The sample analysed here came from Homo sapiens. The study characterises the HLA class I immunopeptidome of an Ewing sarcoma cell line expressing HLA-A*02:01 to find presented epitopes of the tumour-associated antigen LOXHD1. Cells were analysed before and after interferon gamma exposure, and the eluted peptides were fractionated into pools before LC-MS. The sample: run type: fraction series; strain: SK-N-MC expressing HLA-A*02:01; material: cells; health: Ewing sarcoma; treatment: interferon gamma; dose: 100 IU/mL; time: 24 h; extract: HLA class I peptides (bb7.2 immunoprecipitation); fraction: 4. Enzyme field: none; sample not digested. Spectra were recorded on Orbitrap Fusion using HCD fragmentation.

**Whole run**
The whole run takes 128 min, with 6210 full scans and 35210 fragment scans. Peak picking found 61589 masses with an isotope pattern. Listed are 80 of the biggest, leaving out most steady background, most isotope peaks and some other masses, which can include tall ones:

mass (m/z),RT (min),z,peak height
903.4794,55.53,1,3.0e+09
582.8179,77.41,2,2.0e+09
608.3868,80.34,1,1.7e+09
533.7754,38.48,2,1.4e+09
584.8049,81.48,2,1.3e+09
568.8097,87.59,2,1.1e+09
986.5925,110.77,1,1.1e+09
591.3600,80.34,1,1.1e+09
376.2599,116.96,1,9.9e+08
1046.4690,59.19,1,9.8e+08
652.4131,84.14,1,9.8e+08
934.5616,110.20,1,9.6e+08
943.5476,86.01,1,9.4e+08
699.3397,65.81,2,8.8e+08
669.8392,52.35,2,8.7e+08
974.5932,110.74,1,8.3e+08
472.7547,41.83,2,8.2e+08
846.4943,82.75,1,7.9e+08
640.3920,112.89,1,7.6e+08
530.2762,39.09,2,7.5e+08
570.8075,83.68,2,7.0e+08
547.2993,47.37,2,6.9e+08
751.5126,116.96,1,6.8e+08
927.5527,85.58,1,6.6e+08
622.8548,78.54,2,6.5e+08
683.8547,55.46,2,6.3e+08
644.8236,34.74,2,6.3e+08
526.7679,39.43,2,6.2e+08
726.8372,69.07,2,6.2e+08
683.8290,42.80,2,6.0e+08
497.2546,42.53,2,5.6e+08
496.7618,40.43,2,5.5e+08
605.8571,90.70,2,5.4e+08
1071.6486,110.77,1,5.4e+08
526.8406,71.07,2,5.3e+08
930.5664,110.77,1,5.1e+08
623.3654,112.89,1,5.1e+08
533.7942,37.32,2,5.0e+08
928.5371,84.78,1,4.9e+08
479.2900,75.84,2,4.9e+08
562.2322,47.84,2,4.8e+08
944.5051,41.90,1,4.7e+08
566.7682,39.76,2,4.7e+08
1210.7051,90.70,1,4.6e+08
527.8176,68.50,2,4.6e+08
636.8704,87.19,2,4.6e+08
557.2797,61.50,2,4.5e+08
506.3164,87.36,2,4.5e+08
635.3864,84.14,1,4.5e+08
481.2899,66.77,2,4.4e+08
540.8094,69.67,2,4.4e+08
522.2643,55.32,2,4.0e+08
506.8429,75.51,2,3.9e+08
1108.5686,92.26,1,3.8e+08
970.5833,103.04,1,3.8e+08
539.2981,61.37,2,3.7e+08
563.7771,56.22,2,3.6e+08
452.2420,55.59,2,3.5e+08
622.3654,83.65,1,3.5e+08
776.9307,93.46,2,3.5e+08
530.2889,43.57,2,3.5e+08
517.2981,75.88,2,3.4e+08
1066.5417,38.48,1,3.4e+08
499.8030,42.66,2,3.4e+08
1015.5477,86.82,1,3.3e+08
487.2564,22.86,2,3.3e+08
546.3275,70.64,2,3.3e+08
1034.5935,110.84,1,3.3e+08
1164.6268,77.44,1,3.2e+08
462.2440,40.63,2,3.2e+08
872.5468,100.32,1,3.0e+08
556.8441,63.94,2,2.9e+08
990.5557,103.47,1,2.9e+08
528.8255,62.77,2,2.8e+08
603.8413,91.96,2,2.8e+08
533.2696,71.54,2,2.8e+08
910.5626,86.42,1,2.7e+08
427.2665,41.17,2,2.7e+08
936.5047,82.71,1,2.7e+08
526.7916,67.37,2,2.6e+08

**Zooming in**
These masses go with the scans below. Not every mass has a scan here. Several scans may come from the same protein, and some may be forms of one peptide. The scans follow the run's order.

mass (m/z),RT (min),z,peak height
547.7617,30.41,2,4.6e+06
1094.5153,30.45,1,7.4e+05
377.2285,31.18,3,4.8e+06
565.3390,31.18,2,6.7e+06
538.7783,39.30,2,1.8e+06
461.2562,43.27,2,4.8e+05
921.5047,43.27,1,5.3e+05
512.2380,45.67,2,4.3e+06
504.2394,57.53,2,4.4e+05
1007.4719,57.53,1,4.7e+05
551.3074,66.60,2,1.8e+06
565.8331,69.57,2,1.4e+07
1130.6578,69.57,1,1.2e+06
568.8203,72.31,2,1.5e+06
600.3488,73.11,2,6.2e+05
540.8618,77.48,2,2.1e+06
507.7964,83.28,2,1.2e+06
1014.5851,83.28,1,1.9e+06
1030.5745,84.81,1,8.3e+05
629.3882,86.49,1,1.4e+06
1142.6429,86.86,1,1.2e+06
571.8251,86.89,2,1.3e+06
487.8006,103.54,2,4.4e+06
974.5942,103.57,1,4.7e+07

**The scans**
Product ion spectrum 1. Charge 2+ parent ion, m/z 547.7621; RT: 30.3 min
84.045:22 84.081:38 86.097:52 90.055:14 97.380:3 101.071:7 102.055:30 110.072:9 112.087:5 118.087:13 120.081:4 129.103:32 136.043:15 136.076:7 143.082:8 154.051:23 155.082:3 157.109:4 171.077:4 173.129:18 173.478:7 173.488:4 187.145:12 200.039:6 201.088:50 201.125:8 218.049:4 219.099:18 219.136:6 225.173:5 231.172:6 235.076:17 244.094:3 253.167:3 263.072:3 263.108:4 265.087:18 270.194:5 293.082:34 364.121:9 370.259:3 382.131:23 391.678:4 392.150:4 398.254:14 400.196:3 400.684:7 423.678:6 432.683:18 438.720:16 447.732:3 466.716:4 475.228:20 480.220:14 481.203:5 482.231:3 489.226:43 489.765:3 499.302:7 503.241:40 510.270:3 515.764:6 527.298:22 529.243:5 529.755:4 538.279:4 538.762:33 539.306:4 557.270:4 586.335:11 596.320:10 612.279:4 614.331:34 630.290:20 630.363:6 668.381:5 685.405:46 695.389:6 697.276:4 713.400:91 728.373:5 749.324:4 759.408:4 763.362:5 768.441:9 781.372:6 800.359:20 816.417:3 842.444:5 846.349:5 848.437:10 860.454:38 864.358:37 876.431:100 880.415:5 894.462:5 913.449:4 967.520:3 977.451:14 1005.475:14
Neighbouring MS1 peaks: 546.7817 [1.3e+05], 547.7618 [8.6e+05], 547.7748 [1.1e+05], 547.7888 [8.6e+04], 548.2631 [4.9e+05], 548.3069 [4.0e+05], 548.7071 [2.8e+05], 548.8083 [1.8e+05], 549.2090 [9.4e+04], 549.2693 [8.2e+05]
Labelled peaks: y1 +V = 118.087 | y2 +L = 231.172 | y5 +RQD = 630.363 | y6 +E = 759.408 | y7 +T = 860.454 | b2 +SM(+15.99) = 235.076 | b6 = 749.324 | b7 +D = 864.358 | b7²⁺ = 432.683 | b8 +L = 977.451 | b8²⁺ = 489.226 | y7-H2O = 842.444 | b2-CH4SO = 171.077 | b5-CH4SO = 557.270 | b7-CH4SO = 800.359 | b7-H2O = 846.349 | b7-H2O²⁺ = 423.678 | b8-CH4SO = 913.449 | b8-H2O²⁺ = 480.220 | parent-CH4SO²⁺ = 515.764 | parent-H2O²⁺ = 538.762 | internal RQD = 400.196 | internal ERQD = 529.243 | immonium E-H2O = 84.045 | immonium L/I = 86.097 | immonium Q = 101.071 | immonium E = 102.055 | immonium R-NH3 = 112.087
Peptide candidates:
  SM(+15.99)TERQDLV (confidence 0.99)

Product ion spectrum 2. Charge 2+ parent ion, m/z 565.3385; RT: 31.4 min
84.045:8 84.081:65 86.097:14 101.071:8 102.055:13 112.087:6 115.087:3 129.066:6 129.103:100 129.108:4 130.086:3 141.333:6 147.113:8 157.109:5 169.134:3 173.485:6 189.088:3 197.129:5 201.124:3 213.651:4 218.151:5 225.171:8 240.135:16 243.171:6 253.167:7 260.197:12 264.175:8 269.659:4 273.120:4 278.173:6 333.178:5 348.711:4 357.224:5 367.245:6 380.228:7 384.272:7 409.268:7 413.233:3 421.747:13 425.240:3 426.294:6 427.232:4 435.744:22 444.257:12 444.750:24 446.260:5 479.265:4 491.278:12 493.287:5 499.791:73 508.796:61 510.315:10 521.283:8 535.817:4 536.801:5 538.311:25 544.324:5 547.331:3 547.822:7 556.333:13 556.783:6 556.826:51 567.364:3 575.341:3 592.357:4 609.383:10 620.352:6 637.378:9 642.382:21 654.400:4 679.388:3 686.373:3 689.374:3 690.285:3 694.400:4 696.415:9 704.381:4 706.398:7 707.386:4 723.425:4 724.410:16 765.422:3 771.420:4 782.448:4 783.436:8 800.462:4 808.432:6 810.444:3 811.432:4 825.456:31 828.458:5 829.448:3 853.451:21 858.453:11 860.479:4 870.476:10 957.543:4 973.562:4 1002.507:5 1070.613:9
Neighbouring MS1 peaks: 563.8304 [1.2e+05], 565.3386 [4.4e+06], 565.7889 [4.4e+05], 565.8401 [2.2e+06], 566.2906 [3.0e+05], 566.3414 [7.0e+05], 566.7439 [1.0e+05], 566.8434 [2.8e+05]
Labelled peaks: y2 +KL = 260.197 | y5 +VSE = 575.341 | y6 +E = 704.381 | y7 +R = 860.479 | y8 +L = 973.562 | b3 +RLR = 426.294 | b4²⁺ +E = 278.173 | b5 +V = 654.400 | b7 +SE = 870.476 | b7²⁺ = 435.744 | b8²⁺ +K = 499.791 | y2-NH3 = 243.171 | y6-H2O = 686.373 | y7-H2O²⁺ = 421.747 | b2-NH3 = 253.167 | b3-NH3 = 409.268 | b4-NH3 = 538.311 | b4-NH3²⁺ = 269.659 | b5-NH3 = 637.378 | b6-H2O = 723.425 | b6-NH3 = 724.410 | b7-NH3 = 853.451 | b7-NH3²⁺ = 427.232 | b8-NH3²⁺ = 491.278 | parent-H2O²⁺ = 556.333 | parent-NH3²⁺ = 556.826 | immonium E-H2O = 84.045 | immonium K-NH3 = 84.081 | immonium L/I = 86.097 | immonium E = 102.055 | immonium R-NH3 = 112.087
Peptide candidates:
  RLREVSEKL (confidence 0.99)

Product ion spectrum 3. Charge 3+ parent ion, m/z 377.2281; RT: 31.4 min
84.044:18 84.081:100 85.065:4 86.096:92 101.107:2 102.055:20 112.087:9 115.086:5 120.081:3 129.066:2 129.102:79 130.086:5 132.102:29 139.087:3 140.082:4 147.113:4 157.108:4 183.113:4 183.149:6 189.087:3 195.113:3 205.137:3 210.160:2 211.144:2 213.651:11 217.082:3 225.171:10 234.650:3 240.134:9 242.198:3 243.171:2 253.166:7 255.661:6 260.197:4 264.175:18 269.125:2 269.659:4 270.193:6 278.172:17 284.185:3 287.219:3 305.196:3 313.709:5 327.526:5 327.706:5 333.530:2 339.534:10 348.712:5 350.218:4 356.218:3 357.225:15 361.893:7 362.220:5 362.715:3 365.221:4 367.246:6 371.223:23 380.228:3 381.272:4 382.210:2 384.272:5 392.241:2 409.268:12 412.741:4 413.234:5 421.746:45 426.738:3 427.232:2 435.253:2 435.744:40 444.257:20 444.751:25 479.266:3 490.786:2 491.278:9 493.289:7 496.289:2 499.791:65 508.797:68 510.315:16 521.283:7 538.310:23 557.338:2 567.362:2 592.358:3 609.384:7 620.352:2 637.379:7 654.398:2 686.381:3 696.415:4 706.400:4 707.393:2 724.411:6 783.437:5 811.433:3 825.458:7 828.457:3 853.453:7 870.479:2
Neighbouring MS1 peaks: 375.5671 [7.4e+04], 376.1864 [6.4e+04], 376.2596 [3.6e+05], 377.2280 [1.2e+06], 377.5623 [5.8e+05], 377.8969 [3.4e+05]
Same neutral mass as scan 2, in a different charge state and at about the same time. The peaks in common include that scan's b4²⁺, b5, b7, b7²⁺, b8²⁺ and y2.
Labelled peaks: y1 +L = 132.102 | y2 +K = 260.197 | b2 +RL = 270.193 | b3²⁺ +R = 213.651 | b4²⁺ +E = 278.172 | b5 +V = 654.398 | b5²⁺ = 327.706 | b6²⁺ +S = 371.223 | b7 +E = 870.479 | b7²⁺ = 435.744 | b8²⁺ +K = 499.791 | y2-NH3 = 243.171 | b2-NH3 = 253.166 | b3-NH3 = 409.268 | b3-NH3²⁺ = 205.137 | b4-NH3 = 538.310 | b4-NH3²⁺ = 269.659 | b5-NH3 = 637.379 | b6-NH3 = 724.411 | b6-H2O²⁺ = 362.220 | b7-NH3 = 853.453 | b7-H2O²⁺ = 426.738 | b7-NH3²⁺ = 427.232 | b8-H2O²⁺ = 490.786 | b8-NH3²⁺ = 491.278 | a2 = 242.198 | internal SE-CO = 189.087 | internal SE = 217.082 | immonium E-H2O = 84.044 | immonium K-NH3 = 84.081 | immonium L/I = 86.096 | immonium K = 101.107 | immonium E = 102.055 | immonium R-NH3 = 112.087
Peptide candidates:
  RLREVSEKL (confidence 0.99)

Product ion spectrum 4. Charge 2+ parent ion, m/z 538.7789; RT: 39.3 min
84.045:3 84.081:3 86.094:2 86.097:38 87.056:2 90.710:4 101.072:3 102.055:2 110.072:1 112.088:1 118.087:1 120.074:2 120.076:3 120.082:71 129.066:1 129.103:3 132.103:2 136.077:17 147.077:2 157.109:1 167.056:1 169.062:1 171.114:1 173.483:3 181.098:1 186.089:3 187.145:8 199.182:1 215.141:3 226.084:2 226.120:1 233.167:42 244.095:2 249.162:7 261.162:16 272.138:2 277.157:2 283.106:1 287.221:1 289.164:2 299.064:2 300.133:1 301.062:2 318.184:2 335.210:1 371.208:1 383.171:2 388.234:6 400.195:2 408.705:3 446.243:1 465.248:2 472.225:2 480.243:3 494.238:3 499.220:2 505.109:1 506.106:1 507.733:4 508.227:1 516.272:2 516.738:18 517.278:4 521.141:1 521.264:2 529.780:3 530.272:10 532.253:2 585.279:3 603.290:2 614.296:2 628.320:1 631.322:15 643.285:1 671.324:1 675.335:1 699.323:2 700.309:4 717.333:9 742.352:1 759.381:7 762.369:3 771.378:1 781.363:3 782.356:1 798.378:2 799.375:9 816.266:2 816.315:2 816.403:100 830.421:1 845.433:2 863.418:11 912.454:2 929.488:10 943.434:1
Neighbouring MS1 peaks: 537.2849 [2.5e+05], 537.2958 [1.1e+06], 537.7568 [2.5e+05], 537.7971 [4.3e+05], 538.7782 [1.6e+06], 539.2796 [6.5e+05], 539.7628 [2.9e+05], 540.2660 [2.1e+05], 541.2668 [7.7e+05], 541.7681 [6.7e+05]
Labelled peaks: y1 +V = 118.087 | y3 +RN = 388.234 | y4 +E = 517.278 | y5 +N = 631.322 | y6 +Q = 759.381 | y7 +G = 816.403 | y7²⁺ = 408.705 | y8 +L = 929.488 | y8²⁺ = 465.248 | b2 +FL = 261.162 | b3 +G = 318.184 | b4 +Q = 446.243 | b7 +NER = 845.433 | b8²⁺ +N = 480.243 | y3-NH3 = 371.208 | y5-NH3 = 614.296 | y6-NH3 = 742.352 | y7-NH3 = 799.375 | y7-NH3²⁺ = 400.195 | y8-NH3 = 912.454 | b6-H2O = 671.324 | a2 = 233.167 | parent-H2O²⁺ = 529.780 | parent-NH3²⁺ = 530.272 | internal LG = 171.114 | internal GQ = 186.089 | internal NE-H2O = 226.084 | internal NE = 244.095 | internal GQN = 300.133 | immonium E-H2O = 84.045 | immonium L/I = 86.097 | immonium N = 87.056 | immonium Q = 101.072 | immonium E = 102.055 | immonium R-NH3 = 112.088 | immonium F = 120.082
Peptide candidates:
  FLGQNERNV (confidence 0.99)

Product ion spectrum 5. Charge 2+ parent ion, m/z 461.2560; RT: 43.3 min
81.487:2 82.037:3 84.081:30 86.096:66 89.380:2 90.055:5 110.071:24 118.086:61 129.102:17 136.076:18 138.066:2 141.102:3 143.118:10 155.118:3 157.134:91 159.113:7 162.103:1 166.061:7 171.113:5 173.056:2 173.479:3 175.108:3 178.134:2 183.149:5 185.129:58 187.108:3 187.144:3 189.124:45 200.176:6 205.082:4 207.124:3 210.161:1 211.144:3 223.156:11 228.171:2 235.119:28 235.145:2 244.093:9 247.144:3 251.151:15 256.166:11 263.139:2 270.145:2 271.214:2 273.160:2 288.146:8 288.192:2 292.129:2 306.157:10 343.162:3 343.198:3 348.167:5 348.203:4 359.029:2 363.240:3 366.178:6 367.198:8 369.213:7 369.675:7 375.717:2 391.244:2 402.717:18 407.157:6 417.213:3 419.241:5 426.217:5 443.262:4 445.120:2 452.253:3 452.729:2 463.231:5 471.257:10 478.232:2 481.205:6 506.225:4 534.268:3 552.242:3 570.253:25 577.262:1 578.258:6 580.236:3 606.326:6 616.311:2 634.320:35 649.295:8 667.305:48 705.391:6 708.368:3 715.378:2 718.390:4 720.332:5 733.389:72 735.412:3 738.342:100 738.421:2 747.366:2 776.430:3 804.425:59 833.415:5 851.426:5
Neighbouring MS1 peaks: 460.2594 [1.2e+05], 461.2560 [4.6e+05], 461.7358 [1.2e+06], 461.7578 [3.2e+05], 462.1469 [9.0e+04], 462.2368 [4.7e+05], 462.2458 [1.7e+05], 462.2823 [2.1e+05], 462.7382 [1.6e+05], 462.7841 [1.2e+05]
Labelled peaks: y1 +V = 118.086 | y2 +A = 189.124 | y3 +V = 288.192 | b2 +KV = 228.171 | b3 +D = 343.198 | b5 +GA = 471.257 | b6 +Y = 634.320 | b7 +V = 733.389 | b7²⁺ = 367.198 | b8 +A = 804.425 | b8²⁺ = 402.717 | y2-H2O = 171.113 | b2-H2O = 210.161 | b2-NH3 = 211.144 | b6-H2O = 616.311 | b7-H2O = 715.378 | a2 = 200.176 | a5 = 443.262 | a6 = 606.326 | a7 = 705.391 | a8 = 776.430 | parent-H2O²⁺ = 452.253 | internal DGA = 244.093 | internal GAY = 292.129 | internal VDGA = 343.162 | internal DGAY = 407.157 | immonium K-NH3 = 84.081 | immonium Y = 136.076
Peptide candidates:
  KVDGAYVAV (confidence 0.99)
Apparently also in the isolation window: ALAPHLDDA, 2+, precursor 461.74. Ions: y1 = 90.055 | b2 = 185.129 | y2 = 205.082 | b3 = 256.166 | y5 = 570.253 | y6 = 667.305 | b7 = 718.390 | y7 = 738.342 | b8 = 833.415 | y8 = 851.426

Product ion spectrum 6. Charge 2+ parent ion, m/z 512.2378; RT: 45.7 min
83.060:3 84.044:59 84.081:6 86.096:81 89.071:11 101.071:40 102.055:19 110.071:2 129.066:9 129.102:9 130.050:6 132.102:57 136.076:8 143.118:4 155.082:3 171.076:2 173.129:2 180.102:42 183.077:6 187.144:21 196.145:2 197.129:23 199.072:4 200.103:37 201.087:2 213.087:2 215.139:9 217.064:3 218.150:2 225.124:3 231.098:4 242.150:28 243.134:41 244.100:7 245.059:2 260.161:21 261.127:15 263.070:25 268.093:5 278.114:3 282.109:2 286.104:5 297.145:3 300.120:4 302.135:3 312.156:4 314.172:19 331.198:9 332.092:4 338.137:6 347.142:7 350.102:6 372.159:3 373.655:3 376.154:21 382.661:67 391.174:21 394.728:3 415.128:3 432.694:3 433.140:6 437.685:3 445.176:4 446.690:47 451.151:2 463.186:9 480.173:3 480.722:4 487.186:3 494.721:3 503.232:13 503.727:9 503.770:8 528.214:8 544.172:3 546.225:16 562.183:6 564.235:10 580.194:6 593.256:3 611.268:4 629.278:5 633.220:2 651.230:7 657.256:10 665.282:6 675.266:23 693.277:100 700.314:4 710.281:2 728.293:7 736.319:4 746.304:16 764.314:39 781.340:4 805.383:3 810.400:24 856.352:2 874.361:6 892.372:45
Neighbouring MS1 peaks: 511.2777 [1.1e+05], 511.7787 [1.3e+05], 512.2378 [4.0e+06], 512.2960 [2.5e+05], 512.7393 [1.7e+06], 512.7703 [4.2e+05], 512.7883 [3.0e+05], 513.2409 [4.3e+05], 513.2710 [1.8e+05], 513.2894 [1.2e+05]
Labelled peaks: y1 +L = 132.102 | y2 +Q = 260.161 | y3 +A = 331.198 | b2 +IM(+15.99) = 261.127 | b3 +D = 376.154 | b4 +S = 463.186 | b5 +T = 564.235 | b6 +E = 693.277 | b7 +A = 764.314 | b8 +Q = 892.372 | y2-H2O = 242.150 | y2-NH3 = 243.134 | y3-NH3 = 314.172 | b2-CH4SO = 197.129 | b3-CH4SO = 312.156 | b4-H2O = 445.176 | b5-H2O = 546.225 | b6-CH4SO = 629.278 | b6-H2O = 675.266 | b7-CH4SO = 700.314 | b7-H2O = 746.304 | b8-H2O = 874.361 | a6 = 665.282 | a7 = 736.319 | parent-H2O²⁺ = 503.232 | parent-NH3²⁺ = 503.727 | internal EA-H2O = 183.077 | internal AQ = 200.103 | internal EA = 201.087 | internal TE-H2O = 213.087 | internal TE = 231.098 | internal M(+15.99)D = 263.070 | internal TEA = 302.135 | internal M(+15.99)DS-H2O = 332.092 | internal M(+15.99)DS = 350.102 | internal M(+15.99)DST = 451.151 | immonium E-H2O = 84.044 | immonium L/I = 86.096 | immonium Q = 101.071 | immonium E = 102.055
Peptide candidates:
  IM(+15.99)DSTEAQL (confidence 0.99)

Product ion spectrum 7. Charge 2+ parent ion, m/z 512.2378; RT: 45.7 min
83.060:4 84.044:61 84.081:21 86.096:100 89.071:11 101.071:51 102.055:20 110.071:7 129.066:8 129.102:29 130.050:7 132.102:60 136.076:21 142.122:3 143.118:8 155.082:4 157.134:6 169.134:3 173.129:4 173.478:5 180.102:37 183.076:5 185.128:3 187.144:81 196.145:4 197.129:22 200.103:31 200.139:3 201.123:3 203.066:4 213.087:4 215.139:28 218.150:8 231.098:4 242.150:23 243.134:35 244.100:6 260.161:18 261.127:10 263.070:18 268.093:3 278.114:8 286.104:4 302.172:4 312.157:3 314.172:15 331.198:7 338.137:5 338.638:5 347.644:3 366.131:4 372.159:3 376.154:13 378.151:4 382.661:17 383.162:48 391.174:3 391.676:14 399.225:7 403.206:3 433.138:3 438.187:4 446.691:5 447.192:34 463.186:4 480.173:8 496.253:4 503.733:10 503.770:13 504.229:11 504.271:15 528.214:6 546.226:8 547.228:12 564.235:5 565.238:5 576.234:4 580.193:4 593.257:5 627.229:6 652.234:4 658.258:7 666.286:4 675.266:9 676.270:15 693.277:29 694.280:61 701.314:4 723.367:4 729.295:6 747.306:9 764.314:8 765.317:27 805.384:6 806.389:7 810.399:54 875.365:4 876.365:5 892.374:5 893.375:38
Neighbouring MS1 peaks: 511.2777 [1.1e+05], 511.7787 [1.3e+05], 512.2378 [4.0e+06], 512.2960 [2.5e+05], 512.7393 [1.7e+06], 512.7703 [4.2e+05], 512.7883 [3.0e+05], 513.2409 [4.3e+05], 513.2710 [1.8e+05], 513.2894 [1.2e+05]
Same precursor as scan 6 and at about the same time. The peaks in common include scan 6's b4, b5, b6, b7, b8, y1, y2 and y3.
Labelled peaks: y1 +L = 132.102 | y2 +Q = 260.161 | y3 +A = 331.198 | b2 +IM(+15.99) = 261.127 | b3 +D = 376.154 | b4 +S = 463.186 | b5 +T = 564.235 | b6 +E = 693.277 | b7 +A = 764.314 | b8 +Q = 892.374 | y2-H2O = 242.150 | y2-NH3 = 243.134 | y3-NH3 = 314.172 | b2-CH4SO = 197.129 | b3-CH4SO = 312.157 | b5-H2O = 546.226 | b6-H2O = 675.266 | immonium E-H2O = 84.044 | immonium L/I = 86.096 | immonium Q = 101.071 | immonium E = 102.055
Peptide candidates:
  IM(+15.99)DSTEAQL (confidence 0.99)

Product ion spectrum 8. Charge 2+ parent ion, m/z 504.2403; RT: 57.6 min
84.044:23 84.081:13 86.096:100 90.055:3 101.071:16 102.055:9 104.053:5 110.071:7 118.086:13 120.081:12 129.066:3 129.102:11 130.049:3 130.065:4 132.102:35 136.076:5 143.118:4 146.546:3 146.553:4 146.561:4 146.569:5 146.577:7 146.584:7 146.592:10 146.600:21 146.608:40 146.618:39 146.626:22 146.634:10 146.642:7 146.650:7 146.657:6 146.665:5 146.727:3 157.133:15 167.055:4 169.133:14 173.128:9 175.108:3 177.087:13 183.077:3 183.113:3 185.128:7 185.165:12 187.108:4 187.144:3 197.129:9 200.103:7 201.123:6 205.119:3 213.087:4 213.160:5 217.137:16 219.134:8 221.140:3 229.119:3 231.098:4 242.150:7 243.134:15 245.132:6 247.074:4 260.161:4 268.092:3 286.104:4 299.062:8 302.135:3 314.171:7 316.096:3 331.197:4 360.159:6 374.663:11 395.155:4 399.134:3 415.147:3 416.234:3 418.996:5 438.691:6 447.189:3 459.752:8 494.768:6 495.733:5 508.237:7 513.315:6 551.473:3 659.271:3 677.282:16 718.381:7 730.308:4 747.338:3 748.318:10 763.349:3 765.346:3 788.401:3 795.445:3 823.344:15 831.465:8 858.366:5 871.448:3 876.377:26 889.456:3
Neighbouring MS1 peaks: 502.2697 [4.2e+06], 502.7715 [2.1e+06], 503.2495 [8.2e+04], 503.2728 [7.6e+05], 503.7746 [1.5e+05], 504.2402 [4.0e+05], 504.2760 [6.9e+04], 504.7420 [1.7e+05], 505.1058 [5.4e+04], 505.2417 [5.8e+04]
Against scan 6, the neutral mass is about 16.00 Da lighter. Recurring here: scan 6's y1, y2 and y3. Moved by the same mass: that scan's b2 to 245.132, b3 to 360.159, b4 to 447.189, b6 to 677.282, b7 to 748.318.
Labelled peaks: y1 +L = 132.102 | y2 +Q = 260.161 | y3 +A = 331.197 | y7 = 763.349 | b2 +IM = 245.132 | b3 +D = 360.159 | b4 +S = 447.189 | b6 +TE = 677.282 | b7 +A = 748.318 | b8 +Q = 876.377 | y2-H2O = 242.150 | y2-NH3 = 243.134 | y3-NH3 = 314.171 | b6-H2O = 659.271 | b7-H2O = 730.308 | b8-H2O = 858.366 | a2 = 217.137 | internal TEA = 302.135 | immonium E-H2O = 84.044 | immonium L/I = 86.096 | immonium Q = 101.071 | immonium E = 102.055 | immonium M = 104.053
Peptide candidates:
  IMDSTEAQL (confidence 0.99)

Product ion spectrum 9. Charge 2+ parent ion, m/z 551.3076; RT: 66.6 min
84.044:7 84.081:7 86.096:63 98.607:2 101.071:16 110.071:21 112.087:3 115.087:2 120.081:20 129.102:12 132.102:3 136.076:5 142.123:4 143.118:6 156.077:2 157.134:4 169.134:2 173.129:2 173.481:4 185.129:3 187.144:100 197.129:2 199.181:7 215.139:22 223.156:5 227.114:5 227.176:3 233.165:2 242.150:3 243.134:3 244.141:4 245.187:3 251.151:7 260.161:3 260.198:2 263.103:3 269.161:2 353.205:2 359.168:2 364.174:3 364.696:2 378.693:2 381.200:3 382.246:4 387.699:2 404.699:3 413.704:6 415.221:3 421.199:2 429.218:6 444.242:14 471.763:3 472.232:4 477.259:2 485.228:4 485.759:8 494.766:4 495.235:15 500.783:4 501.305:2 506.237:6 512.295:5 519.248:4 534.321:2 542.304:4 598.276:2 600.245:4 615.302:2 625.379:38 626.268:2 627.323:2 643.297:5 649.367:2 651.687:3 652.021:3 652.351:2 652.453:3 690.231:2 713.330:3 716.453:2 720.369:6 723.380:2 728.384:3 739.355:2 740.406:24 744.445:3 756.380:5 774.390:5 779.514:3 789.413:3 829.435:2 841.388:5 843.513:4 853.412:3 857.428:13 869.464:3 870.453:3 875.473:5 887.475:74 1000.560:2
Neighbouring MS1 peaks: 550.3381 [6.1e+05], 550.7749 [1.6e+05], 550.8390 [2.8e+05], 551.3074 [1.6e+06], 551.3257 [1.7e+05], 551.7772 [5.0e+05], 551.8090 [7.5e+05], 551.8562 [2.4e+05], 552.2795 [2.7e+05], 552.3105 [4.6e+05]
Labelled peaks: y1 +L = 132.102 | y2 +L = 245.187 | y3 +H = 382.246 | y5 +SR = 625.379 | y6 +D = 740.406 | y7 +F = 887.475 | y7²⁺ = 444.242 | y8 +L = 1000.560 | y8²⁺ = 500.783 | b2 +TL = 215.139 | b6 = 720.369 | b7 +H = 857.428 | b7²⁺ = 429.218 | b8²⁺ +L = 485.759 | y2-H2O = 227.176 | y6-NH3 = 723.380 | y7-H2O = 869.464 | y7-NH3 = 870.453 | b2-H2O = 197.129 | a2 = 187.144 | a7 = 829.435 | parent-H2O²⁺ = 542.304 | internal HL-CO = 223.156 | internal SR = 244.141 | internal HL = 251.151 | internal FD = 263.103 | internal DSR = 359.168 | internal SRH = 381.200 | internal FDSR = 506.237 | immonium L/I = 86.096 | immonium H = 110.071 | immonium R-NH3 = 112.087 | immonium F = 120.081
Peptide candidates:
  TLFDSRHLL (confidence 0.99)

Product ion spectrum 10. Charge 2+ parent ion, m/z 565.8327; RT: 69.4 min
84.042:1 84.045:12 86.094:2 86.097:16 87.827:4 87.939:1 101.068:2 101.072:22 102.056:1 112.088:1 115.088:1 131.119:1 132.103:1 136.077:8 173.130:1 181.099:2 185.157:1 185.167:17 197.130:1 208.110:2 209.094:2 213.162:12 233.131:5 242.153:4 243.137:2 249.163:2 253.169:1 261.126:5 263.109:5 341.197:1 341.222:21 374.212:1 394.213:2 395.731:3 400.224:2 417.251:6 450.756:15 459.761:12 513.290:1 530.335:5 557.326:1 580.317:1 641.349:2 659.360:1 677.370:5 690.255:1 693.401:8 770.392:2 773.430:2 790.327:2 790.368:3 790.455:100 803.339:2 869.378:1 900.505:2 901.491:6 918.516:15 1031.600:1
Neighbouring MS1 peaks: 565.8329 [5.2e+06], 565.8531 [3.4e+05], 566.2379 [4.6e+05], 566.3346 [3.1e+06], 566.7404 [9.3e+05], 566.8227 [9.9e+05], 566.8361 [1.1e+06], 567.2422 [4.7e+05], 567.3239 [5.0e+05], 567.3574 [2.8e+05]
Labelled peaks: y1 +L = 132.103 | y3 +RE = 417.251 | y4 +L = 530.335 | y5 +Y = 693.401 | y6 +P = 790.455 | y6²⁺ = 395.731 | y7 +Q = 918.516 | y7²⁺ = 459.761 | y8 +L = 1031.600 | b2 +VL = 213.162 | b3 +Q = 341.222 | y2-H2O = 243.137 | y3-NH3 = 400.224 | y6-NH3 = 773.430 | y7-H2O = 900.505 | y7-NH3 = 901.491 | y7-H2O²⁺ = 450.756 | a2 = 185.167 | parent-NH3²⁺ = 557.326 | internal PY-CO = 233.131 | internal LQ = 242.153 | internal PY = 261.126 | internal PYL = 374.212 | internal PYLRE = 659.360 | immonium E-H2O = 84.045 | immonium L/I = 86.097 | immonium Q = 101.072 | immonium E = 102.056 | immonium R-NH3 = 112.088 | immonium Y = 136.077
Peptide candidates:
  VLQPYLREL (confidence 0.99)

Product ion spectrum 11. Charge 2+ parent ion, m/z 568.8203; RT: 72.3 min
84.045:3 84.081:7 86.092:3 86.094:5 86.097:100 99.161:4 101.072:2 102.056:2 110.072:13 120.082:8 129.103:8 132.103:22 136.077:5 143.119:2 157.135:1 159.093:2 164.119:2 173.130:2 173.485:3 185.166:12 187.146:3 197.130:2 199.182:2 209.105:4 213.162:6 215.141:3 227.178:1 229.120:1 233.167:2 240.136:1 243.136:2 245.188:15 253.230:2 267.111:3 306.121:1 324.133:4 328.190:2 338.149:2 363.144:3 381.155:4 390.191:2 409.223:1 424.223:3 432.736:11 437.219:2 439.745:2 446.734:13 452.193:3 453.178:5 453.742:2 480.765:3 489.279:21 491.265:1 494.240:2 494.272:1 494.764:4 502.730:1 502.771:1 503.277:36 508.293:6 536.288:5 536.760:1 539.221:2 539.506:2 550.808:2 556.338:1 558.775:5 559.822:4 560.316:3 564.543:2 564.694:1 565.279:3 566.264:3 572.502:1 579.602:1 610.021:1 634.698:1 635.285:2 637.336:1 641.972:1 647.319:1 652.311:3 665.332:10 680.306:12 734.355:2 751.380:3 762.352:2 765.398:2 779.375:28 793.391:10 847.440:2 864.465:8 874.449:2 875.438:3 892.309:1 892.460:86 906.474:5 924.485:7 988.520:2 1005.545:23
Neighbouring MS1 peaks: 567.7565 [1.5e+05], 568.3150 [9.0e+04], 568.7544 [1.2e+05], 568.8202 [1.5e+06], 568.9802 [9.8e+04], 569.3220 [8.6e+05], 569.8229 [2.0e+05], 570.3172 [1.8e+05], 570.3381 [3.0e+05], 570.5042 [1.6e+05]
Labelled peaks: none made
Peptide candidates: none found

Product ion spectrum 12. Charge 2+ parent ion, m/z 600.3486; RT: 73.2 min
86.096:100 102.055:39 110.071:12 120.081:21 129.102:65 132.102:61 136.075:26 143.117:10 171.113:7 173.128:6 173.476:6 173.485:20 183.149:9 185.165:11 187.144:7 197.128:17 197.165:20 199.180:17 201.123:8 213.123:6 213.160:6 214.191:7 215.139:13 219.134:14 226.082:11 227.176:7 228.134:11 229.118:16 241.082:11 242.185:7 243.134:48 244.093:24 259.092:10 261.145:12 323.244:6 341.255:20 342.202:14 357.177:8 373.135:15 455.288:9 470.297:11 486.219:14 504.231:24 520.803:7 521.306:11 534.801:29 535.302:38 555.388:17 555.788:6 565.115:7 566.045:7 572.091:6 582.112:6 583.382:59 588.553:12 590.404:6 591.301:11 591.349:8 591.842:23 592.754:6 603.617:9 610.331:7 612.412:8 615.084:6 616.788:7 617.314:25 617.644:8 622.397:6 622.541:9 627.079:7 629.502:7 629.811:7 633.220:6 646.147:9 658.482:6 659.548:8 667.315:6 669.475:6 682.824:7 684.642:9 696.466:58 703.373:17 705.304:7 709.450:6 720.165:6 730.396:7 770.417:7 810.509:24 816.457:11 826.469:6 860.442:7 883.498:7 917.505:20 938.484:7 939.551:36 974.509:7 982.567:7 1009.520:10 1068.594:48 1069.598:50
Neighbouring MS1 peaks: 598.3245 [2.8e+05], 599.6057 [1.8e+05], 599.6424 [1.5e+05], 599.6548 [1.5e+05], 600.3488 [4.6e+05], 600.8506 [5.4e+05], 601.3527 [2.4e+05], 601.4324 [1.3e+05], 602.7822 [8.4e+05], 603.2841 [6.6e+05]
Labelled peaks: y1 +L = 132.102 | y2 +E = 261.145 | y4 +NE = 504.231 | y5 +I = 617.314 | y6 +I = 730.396 | b2 +KI = 242.185 | b3 +V = 341.255 | b4 +E = 470.297 | b5 +I = 583.382 | b6 +I = 696.466 | b7 +N = 810.509 | b8 +E = 939.551 | b9 +E = 1068.594 | b9²⁺ = 534.801 | y2-H2O = 243.134 | y4-H2O = 486.219 | b3-H2O = 323.244 | a2 = 214.191 | a5 = 555.388 | internal IV-CO = 185.165 | internal II-CO = 199.180 | internal VE-CO = 201.123 | internal IV = 213.160 | internal NE-H2O = 226.082 | internal II = 227.176 | internal IN = 228.134 | internal VE = 229.118 | internal EE-H2O = 241.082 | internal NE = 244.093 | internal EE = 259.092 | internal IVE = 342.202 | internal INE = 357.177 | internal NEE = 373.135 | internal IVEI = 455.288 | immonium L/I = 86.096 | immonium E = 102.055 | b9²⁺ 13C = 535.302
Peptide candidates:
  KIVEIINEEL (confidence 0.99)
Apparently also in the isolation window: GLITLTDAQRL, 2+, precursor 600.85. Ions: b2 = 171.113 | y6 = 703.373 | y7 = 816.457 | y8 = 917.505 | b10 = 1069.598

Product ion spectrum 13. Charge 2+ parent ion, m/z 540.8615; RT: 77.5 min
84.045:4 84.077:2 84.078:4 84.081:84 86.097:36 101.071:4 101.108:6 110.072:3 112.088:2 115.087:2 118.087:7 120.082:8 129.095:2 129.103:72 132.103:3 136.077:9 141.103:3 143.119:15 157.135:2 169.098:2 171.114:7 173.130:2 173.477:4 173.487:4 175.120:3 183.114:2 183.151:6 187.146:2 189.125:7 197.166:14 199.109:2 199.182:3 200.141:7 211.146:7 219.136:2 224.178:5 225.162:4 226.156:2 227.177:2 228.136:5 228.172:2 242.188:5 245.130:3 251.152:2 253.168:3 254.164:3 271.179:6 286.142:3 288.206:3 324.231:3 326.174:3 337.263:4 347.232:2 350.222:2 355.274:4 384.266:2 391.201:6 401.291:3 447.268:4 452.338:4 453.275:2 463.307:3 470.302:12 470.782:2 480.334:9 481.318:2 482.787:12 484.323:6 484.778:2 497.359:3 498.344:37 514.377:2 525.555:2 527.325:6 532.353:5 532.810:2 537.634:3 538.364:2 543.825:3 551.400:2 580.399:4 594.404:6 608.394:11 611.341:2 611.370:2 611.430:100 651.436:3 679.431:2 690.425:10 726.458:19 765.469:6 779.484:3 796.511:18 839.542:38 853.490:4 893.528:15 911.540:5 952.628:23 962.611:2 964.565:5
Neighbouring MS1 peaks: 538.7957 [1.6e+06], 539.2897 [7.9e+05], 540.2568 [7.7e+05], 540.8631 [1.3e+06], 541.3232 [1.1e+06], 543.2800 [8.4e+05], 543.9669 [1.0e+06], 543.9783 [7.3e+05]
Labelled peaks: y1 +I = 132.103 | y2 +R = 288.206 | y3 +L = 401.291 | y4 +L = 514.377 | y5 +P = 611.430 | y6 +D = 726.458 | y7 +L = 839.542 | y8 +L = 952.628 | b2 +KL = 242.188 | b3 +L = 355.274 | b4 +D = 470.302 | y2-NH3 = 271.179 | y3-NH3 = 384.266 | y5-NH3 = 594.404 | b2-H2O = 224.178 | b2-NH3 = 225.162 | b3-H2O = 337.263 | b4-NH3 = 453.275 | a1 = 101.108 | parent-NH3²⁺ = 532.353 | internal PLL = 324.231 | internal LDP = 326.174 | internal PLLR = 480.334 | immonium K-NH3 = 84.081 | immonium L/I = 86.097 | immonium R-NH3 = 112.088
Peptide candidates:
  KLLDPLLRI (confidence 0.99)
Apparently also in the isolation window: GLDPRLLQAV, 2+, precursor 541.32. Ions: y1 = 118.087 | b2 = 171.114 | y2 = 189.125 | b3 = 286.142 | b7 = 765.469 | y7 = 796.511 | b8 = 893.528 | y8 = 911.540 | b9 = 964.565

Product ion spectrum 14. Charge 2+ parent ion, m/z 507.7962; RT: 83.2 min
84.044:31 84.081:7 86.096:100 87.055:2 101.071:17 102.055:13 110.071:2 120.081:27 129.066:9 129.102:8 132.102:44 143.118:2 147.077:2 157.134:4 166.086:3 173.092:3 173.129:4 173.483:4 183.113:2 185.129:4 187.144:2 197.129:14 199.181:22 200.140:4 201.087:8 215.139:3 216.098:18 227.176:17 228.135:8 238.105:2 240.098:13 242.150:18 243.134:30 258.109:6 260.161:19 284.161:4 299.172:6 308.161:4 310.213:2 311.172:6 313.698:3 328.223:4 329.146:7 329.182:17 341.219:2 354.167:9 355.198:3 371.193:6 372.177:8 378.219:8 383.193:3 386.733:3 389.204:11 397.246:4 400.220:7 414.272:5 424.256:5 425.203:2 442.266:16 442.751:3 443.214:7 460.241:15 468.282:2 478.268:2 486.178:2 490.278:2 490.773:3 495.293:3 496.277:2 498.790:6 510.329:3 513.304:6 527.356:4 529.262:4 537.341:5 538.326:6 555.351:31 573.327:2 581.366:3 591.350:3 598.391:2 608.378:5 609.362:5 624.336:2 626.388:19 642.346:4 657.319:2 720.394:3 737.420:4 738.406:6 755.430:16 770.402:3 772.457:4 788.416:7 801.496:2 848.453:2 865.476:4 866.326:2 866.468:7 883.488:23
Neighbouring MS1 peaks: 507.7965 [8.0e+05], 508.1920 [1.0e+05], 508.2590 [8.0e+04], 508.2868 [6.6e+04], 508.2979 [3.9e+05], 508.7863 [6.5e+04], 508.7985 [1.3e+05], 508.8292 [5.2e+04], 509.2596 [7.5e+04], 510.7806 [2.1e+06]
Labelled peaks: y1 +L = 132.102 | y2 +Q = 260.161 | y3 +E = 389.204 | y4 +A = 460.241 | y5 +L = 573.327 | y7 +TN = 788.416 | b2 +IL = 227.176 | b3 +T = 328.223 | b4 +N = 442.266 | b5 +L = 555.351 | b6 +A = 626.388 | b7 +E = 755.430 | b8 +Q = 883.488 | y2-H2O = 242.150 | y2-NH3 = 243.134 | y3-H2O = 371.193 | y3-NH3 = 372.177 | y4-NH3 = 443.214 | y7-H2O = 770.402 | b3-H2O = 310.213 | b4-H2O = 424.256 | b5-H2O = 537.341 | b5-NH3 = 538.326 | b6-H2O = 608.378 | b6-NH3 = 609.362 | b7-H2O = 737.420 | b7-NH3 = 738.406 | b8-H2O = 865.476 | b8-NH3 = 866.468 | a2 = 199.181 | a4 = 414.272 | a5 = 527.356 | a6 = 598.391 | parent-H2O²⁺ = 498.790 | internal LA-CO = 157.134 | internal AE-CO = 173.092 | internal LA = 185.129 | internal LT-CO = 187.144 | internal LT-H2O = 197.129 | internal NL-CO = 200.140 | internal AE = 201.087 | internal LT = 215.139 | internal TN = 216.098 | internal NL = 228.135 | internal EQ-H2O = 240.098 | internal EQ = 258.109 | internal NLA = 299.172 | internal LTN-H2O = 311.172 | internal AEQ = 329.146 | internal LTN = 329.182 | internal TNLA = 400.220 | immonium E-H2O = 84.044 | immonium L/I = 86.096 | immonium N = 87.055 | immonium Q = 101.071 | immonium E = 102.055
Peptide candidates:
  ILTNLAEQL (confidence 0.99)

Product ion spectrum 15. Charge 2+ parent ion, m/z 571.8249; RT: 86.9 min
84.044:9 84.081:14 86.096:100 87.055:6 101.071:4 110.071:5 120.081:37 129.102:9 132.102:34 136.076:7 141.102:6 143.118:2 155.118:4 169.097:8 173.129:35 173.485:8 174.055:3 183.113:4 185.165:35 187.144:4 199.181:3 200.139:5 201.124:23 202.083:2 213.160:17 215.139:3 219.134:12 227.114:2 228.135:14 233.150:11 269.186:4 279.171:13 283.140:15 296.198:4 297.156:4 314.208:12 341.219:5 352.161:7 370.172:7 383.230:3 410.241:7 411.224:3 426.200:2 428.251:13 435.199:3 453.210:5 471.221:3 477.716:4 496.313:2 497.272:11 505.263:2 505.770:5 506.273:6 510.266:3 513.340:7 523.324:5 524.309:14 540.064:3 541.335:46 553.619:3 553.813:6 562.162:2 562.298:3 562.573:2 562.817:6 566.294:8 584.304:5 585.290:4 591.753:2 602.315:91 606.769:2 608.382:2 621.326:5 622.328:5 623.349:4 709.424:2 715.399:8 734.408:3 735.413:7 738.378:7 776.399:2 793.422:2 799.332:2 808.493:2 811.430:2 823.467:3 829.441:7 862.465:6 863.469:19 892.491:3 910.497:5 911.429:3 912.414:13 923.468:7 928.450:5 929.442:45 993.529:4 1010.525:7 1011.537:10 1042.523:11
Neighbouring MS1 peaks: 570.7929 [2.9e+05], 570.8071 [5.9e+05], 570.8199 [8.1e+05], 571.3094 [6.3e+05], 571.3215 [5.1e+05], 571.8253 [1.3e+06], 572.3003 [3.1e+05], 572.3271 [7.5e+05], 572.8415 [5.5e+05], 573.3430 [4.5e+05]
Labelled peaks: y1 +I = 132.102 | y2 +T = 233.150 | y5 +ANS = 505.263 | y6 +P = 602.315 | y7 +L = 715.399 | y8 +N = 829.441 | b2 +SL = 201.124 | b3 +I = 314.208 | b4 +N = 428.251 | b5 +L = 541.335 | b7 +PA = 709.424 | b8 +N = 823.467 | b9 +S = 910.497 | y2-H2O = 215.139 | y6-H2O = 584.304 | y6-NH3 = 585.290 | y8-H2O = 811.430 | b2-H2O = 183.113 | b3-H2O = 296.198 | b4-H2O = 410.241 | b4-NH3 = 411.224 | b5-H2O = 523.324 | b5-NH3 = 524.309 | b9-H2O = 892.491 | b10-H2O = 993.529 | a2 = 173.129 | a5 = 513.340 | parent-H2O²⁺ = 562.817 | internal PA-CO = 141.102 | internal PA = 169.097 | internal IN-CO = 200.139 | internal NS = 202.083 | internal IN = 228.135 | internal PAN = 283.140 | internal LIN = 341.219 | internal PANS = 370.172 | internal PANST = 471.221 | immonium L/I = 86.096 | immonium N = 87.055
Peptide candidates:
  SLINLPANSTI (confidence 0.99)

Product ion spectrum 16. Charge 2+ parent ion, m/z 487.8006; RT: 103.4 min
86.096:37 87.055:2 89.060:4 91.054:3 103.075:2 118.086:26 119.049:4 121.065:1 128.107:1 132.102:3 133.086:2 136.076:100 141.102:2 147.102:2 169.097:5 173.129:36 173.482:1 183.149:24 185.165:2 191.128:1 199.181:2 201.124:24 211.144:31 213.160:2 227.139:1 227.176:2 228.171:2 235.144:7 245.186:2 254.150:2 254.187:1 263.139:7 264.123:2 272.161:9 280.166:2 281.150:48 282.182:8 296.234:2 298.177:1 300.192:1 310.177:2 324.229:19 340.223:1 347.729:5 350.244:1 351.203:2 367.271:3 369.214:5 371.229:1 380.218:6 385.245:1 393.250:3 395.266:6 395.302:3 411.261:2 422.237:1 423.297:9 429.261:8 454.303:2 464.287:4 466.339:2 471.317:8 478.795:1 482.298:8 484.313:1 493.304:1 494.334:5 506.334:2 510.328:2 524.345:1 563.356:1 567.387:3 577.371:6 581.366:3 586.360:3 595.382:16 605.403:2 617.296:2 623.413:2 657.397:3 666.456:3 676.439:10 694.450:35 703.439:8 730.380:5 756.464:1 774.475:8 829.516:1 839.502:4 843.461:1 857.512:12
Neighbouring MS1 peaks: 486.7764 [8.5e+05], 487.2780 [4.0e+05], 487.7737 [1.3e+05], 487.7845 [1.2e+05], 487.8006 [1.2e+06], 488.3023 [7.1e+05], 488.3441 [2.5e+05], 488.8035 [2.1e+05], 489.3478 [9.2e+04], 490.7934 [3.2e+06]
Labelled peaks: y1 +V = 118.086 | y2 +Y = 281.150 | y3 +V = 380.218 | y4 +I = 493.304 | y6 +PI = 703.439 | y7 +A = 774.475 | b2 +SL = 201.124 | b3 +A = 272.161 | b4 +P = 369.214 | b5 +I = 482.298 | b6 +I = 595.382 | b7 +V = 694.450 | b8 +Y = 857.512 | y2-H2O = 263.139 | b3-H2O = 254.150 | b4-H2O = 351.203 | b5-H2O = 464.287 | b6-H2O = 577.371 | b7-H2O = 676.439 | b8-H2O = 839.502 | a2 = 173.129 | a5 = 454.303 | a6 = 567.387 | a7 = 666.456 | a8 = 829.516 | parent-H2O²⁺ = 478.795 | internal AP-CO = 141.102 | internal AP = 169.097 | internal PI-CO = 183.149 | internal IV-CO = 185.165 | internal II-CO = 199.181 | internal PI = 211.144 | internal IV = 213.160 | internal II = 227.176 | internal LAP = 282.182 | internal PII = 324.229 | internal LAPI = 395.266 | internal PIIV = 423.297 | internal PIIVY = 586.360 | immonium L/I = 86.096 | immonium Y = 136.076
Peptide candidates:
  SLAPIIVYV (confidence 0.99)

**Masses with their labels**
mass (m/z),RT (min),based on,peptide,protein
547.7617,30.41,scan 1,SM(+15.99)TERQDLV,UBR5
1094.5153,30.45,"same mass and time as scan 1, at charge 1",SM(+15.99)TERQDLV,UBR5
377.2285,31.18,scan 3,RLREVSEKL,UBR5
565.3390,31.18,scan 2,RLREVSEKL,UBR5
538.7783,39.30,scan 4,FLGQNERNV,UBR5
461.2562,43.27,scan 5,KVDGAYVAV,UBR5
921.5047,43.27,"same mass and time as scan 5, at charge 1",KVDGAYVAV,UBR5
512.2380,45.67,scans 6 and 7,IM(+15.99)DSTEAQL,UBR5
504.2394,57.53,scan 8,IMDSTEAQL,UBR5
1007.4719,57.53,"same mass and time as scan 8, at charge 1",IMDSTEAQL,UBR5
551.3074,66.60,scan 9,TLFDSRHLL,NF1
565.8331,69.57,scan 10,VLQPYLREL,UBR5
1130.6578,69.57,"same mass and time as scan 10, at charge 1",VLQPYLREL,UBR5
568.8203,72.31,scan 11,unknown,-
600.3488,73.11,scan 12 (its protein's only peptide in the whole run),KIVEIINEEL,TSPYL5 (rests on one peptide)
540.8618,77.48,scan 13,KLLDPLLRI,NF1
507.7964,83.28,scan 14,ILTNLAEQL,HECTD4
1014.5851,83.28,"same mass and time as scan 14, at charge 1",ILTNLAEQL,HECTD4
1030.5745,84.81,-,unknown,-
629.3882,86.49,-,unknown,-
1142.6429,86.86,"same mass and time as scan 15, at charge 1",SLINLPANSTI,UBR5
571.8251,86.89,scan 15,SLINLPANSTI,UBR5
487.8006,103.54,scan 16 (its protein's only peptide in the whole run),SLAPIIVYV,CACNB2 (rests on one peptide)
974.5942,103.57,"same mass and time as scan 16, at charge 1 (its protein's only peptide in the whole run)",SLAPIIVYV,CACNB2 (rests on one peptide)

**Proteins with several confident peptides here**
- Scans 1, 2, 3, 4, 5, 6, 7, 8, 10 and 15: 7 peptides of E3 ubiquitin-protein ligase UBR5 (UBR5, O95071). These scans cover residues 21-29, 672-680, 791-799, 850-860, 1097-1105, 1845-1853 and 2722-2730 of its 2799 residues.
- Scans 9 and 13: 2 peptides of Neurofibromin (NF1, P21359). These scans cover residues 1245-1253 and 1299-1307 of its 2839 residues.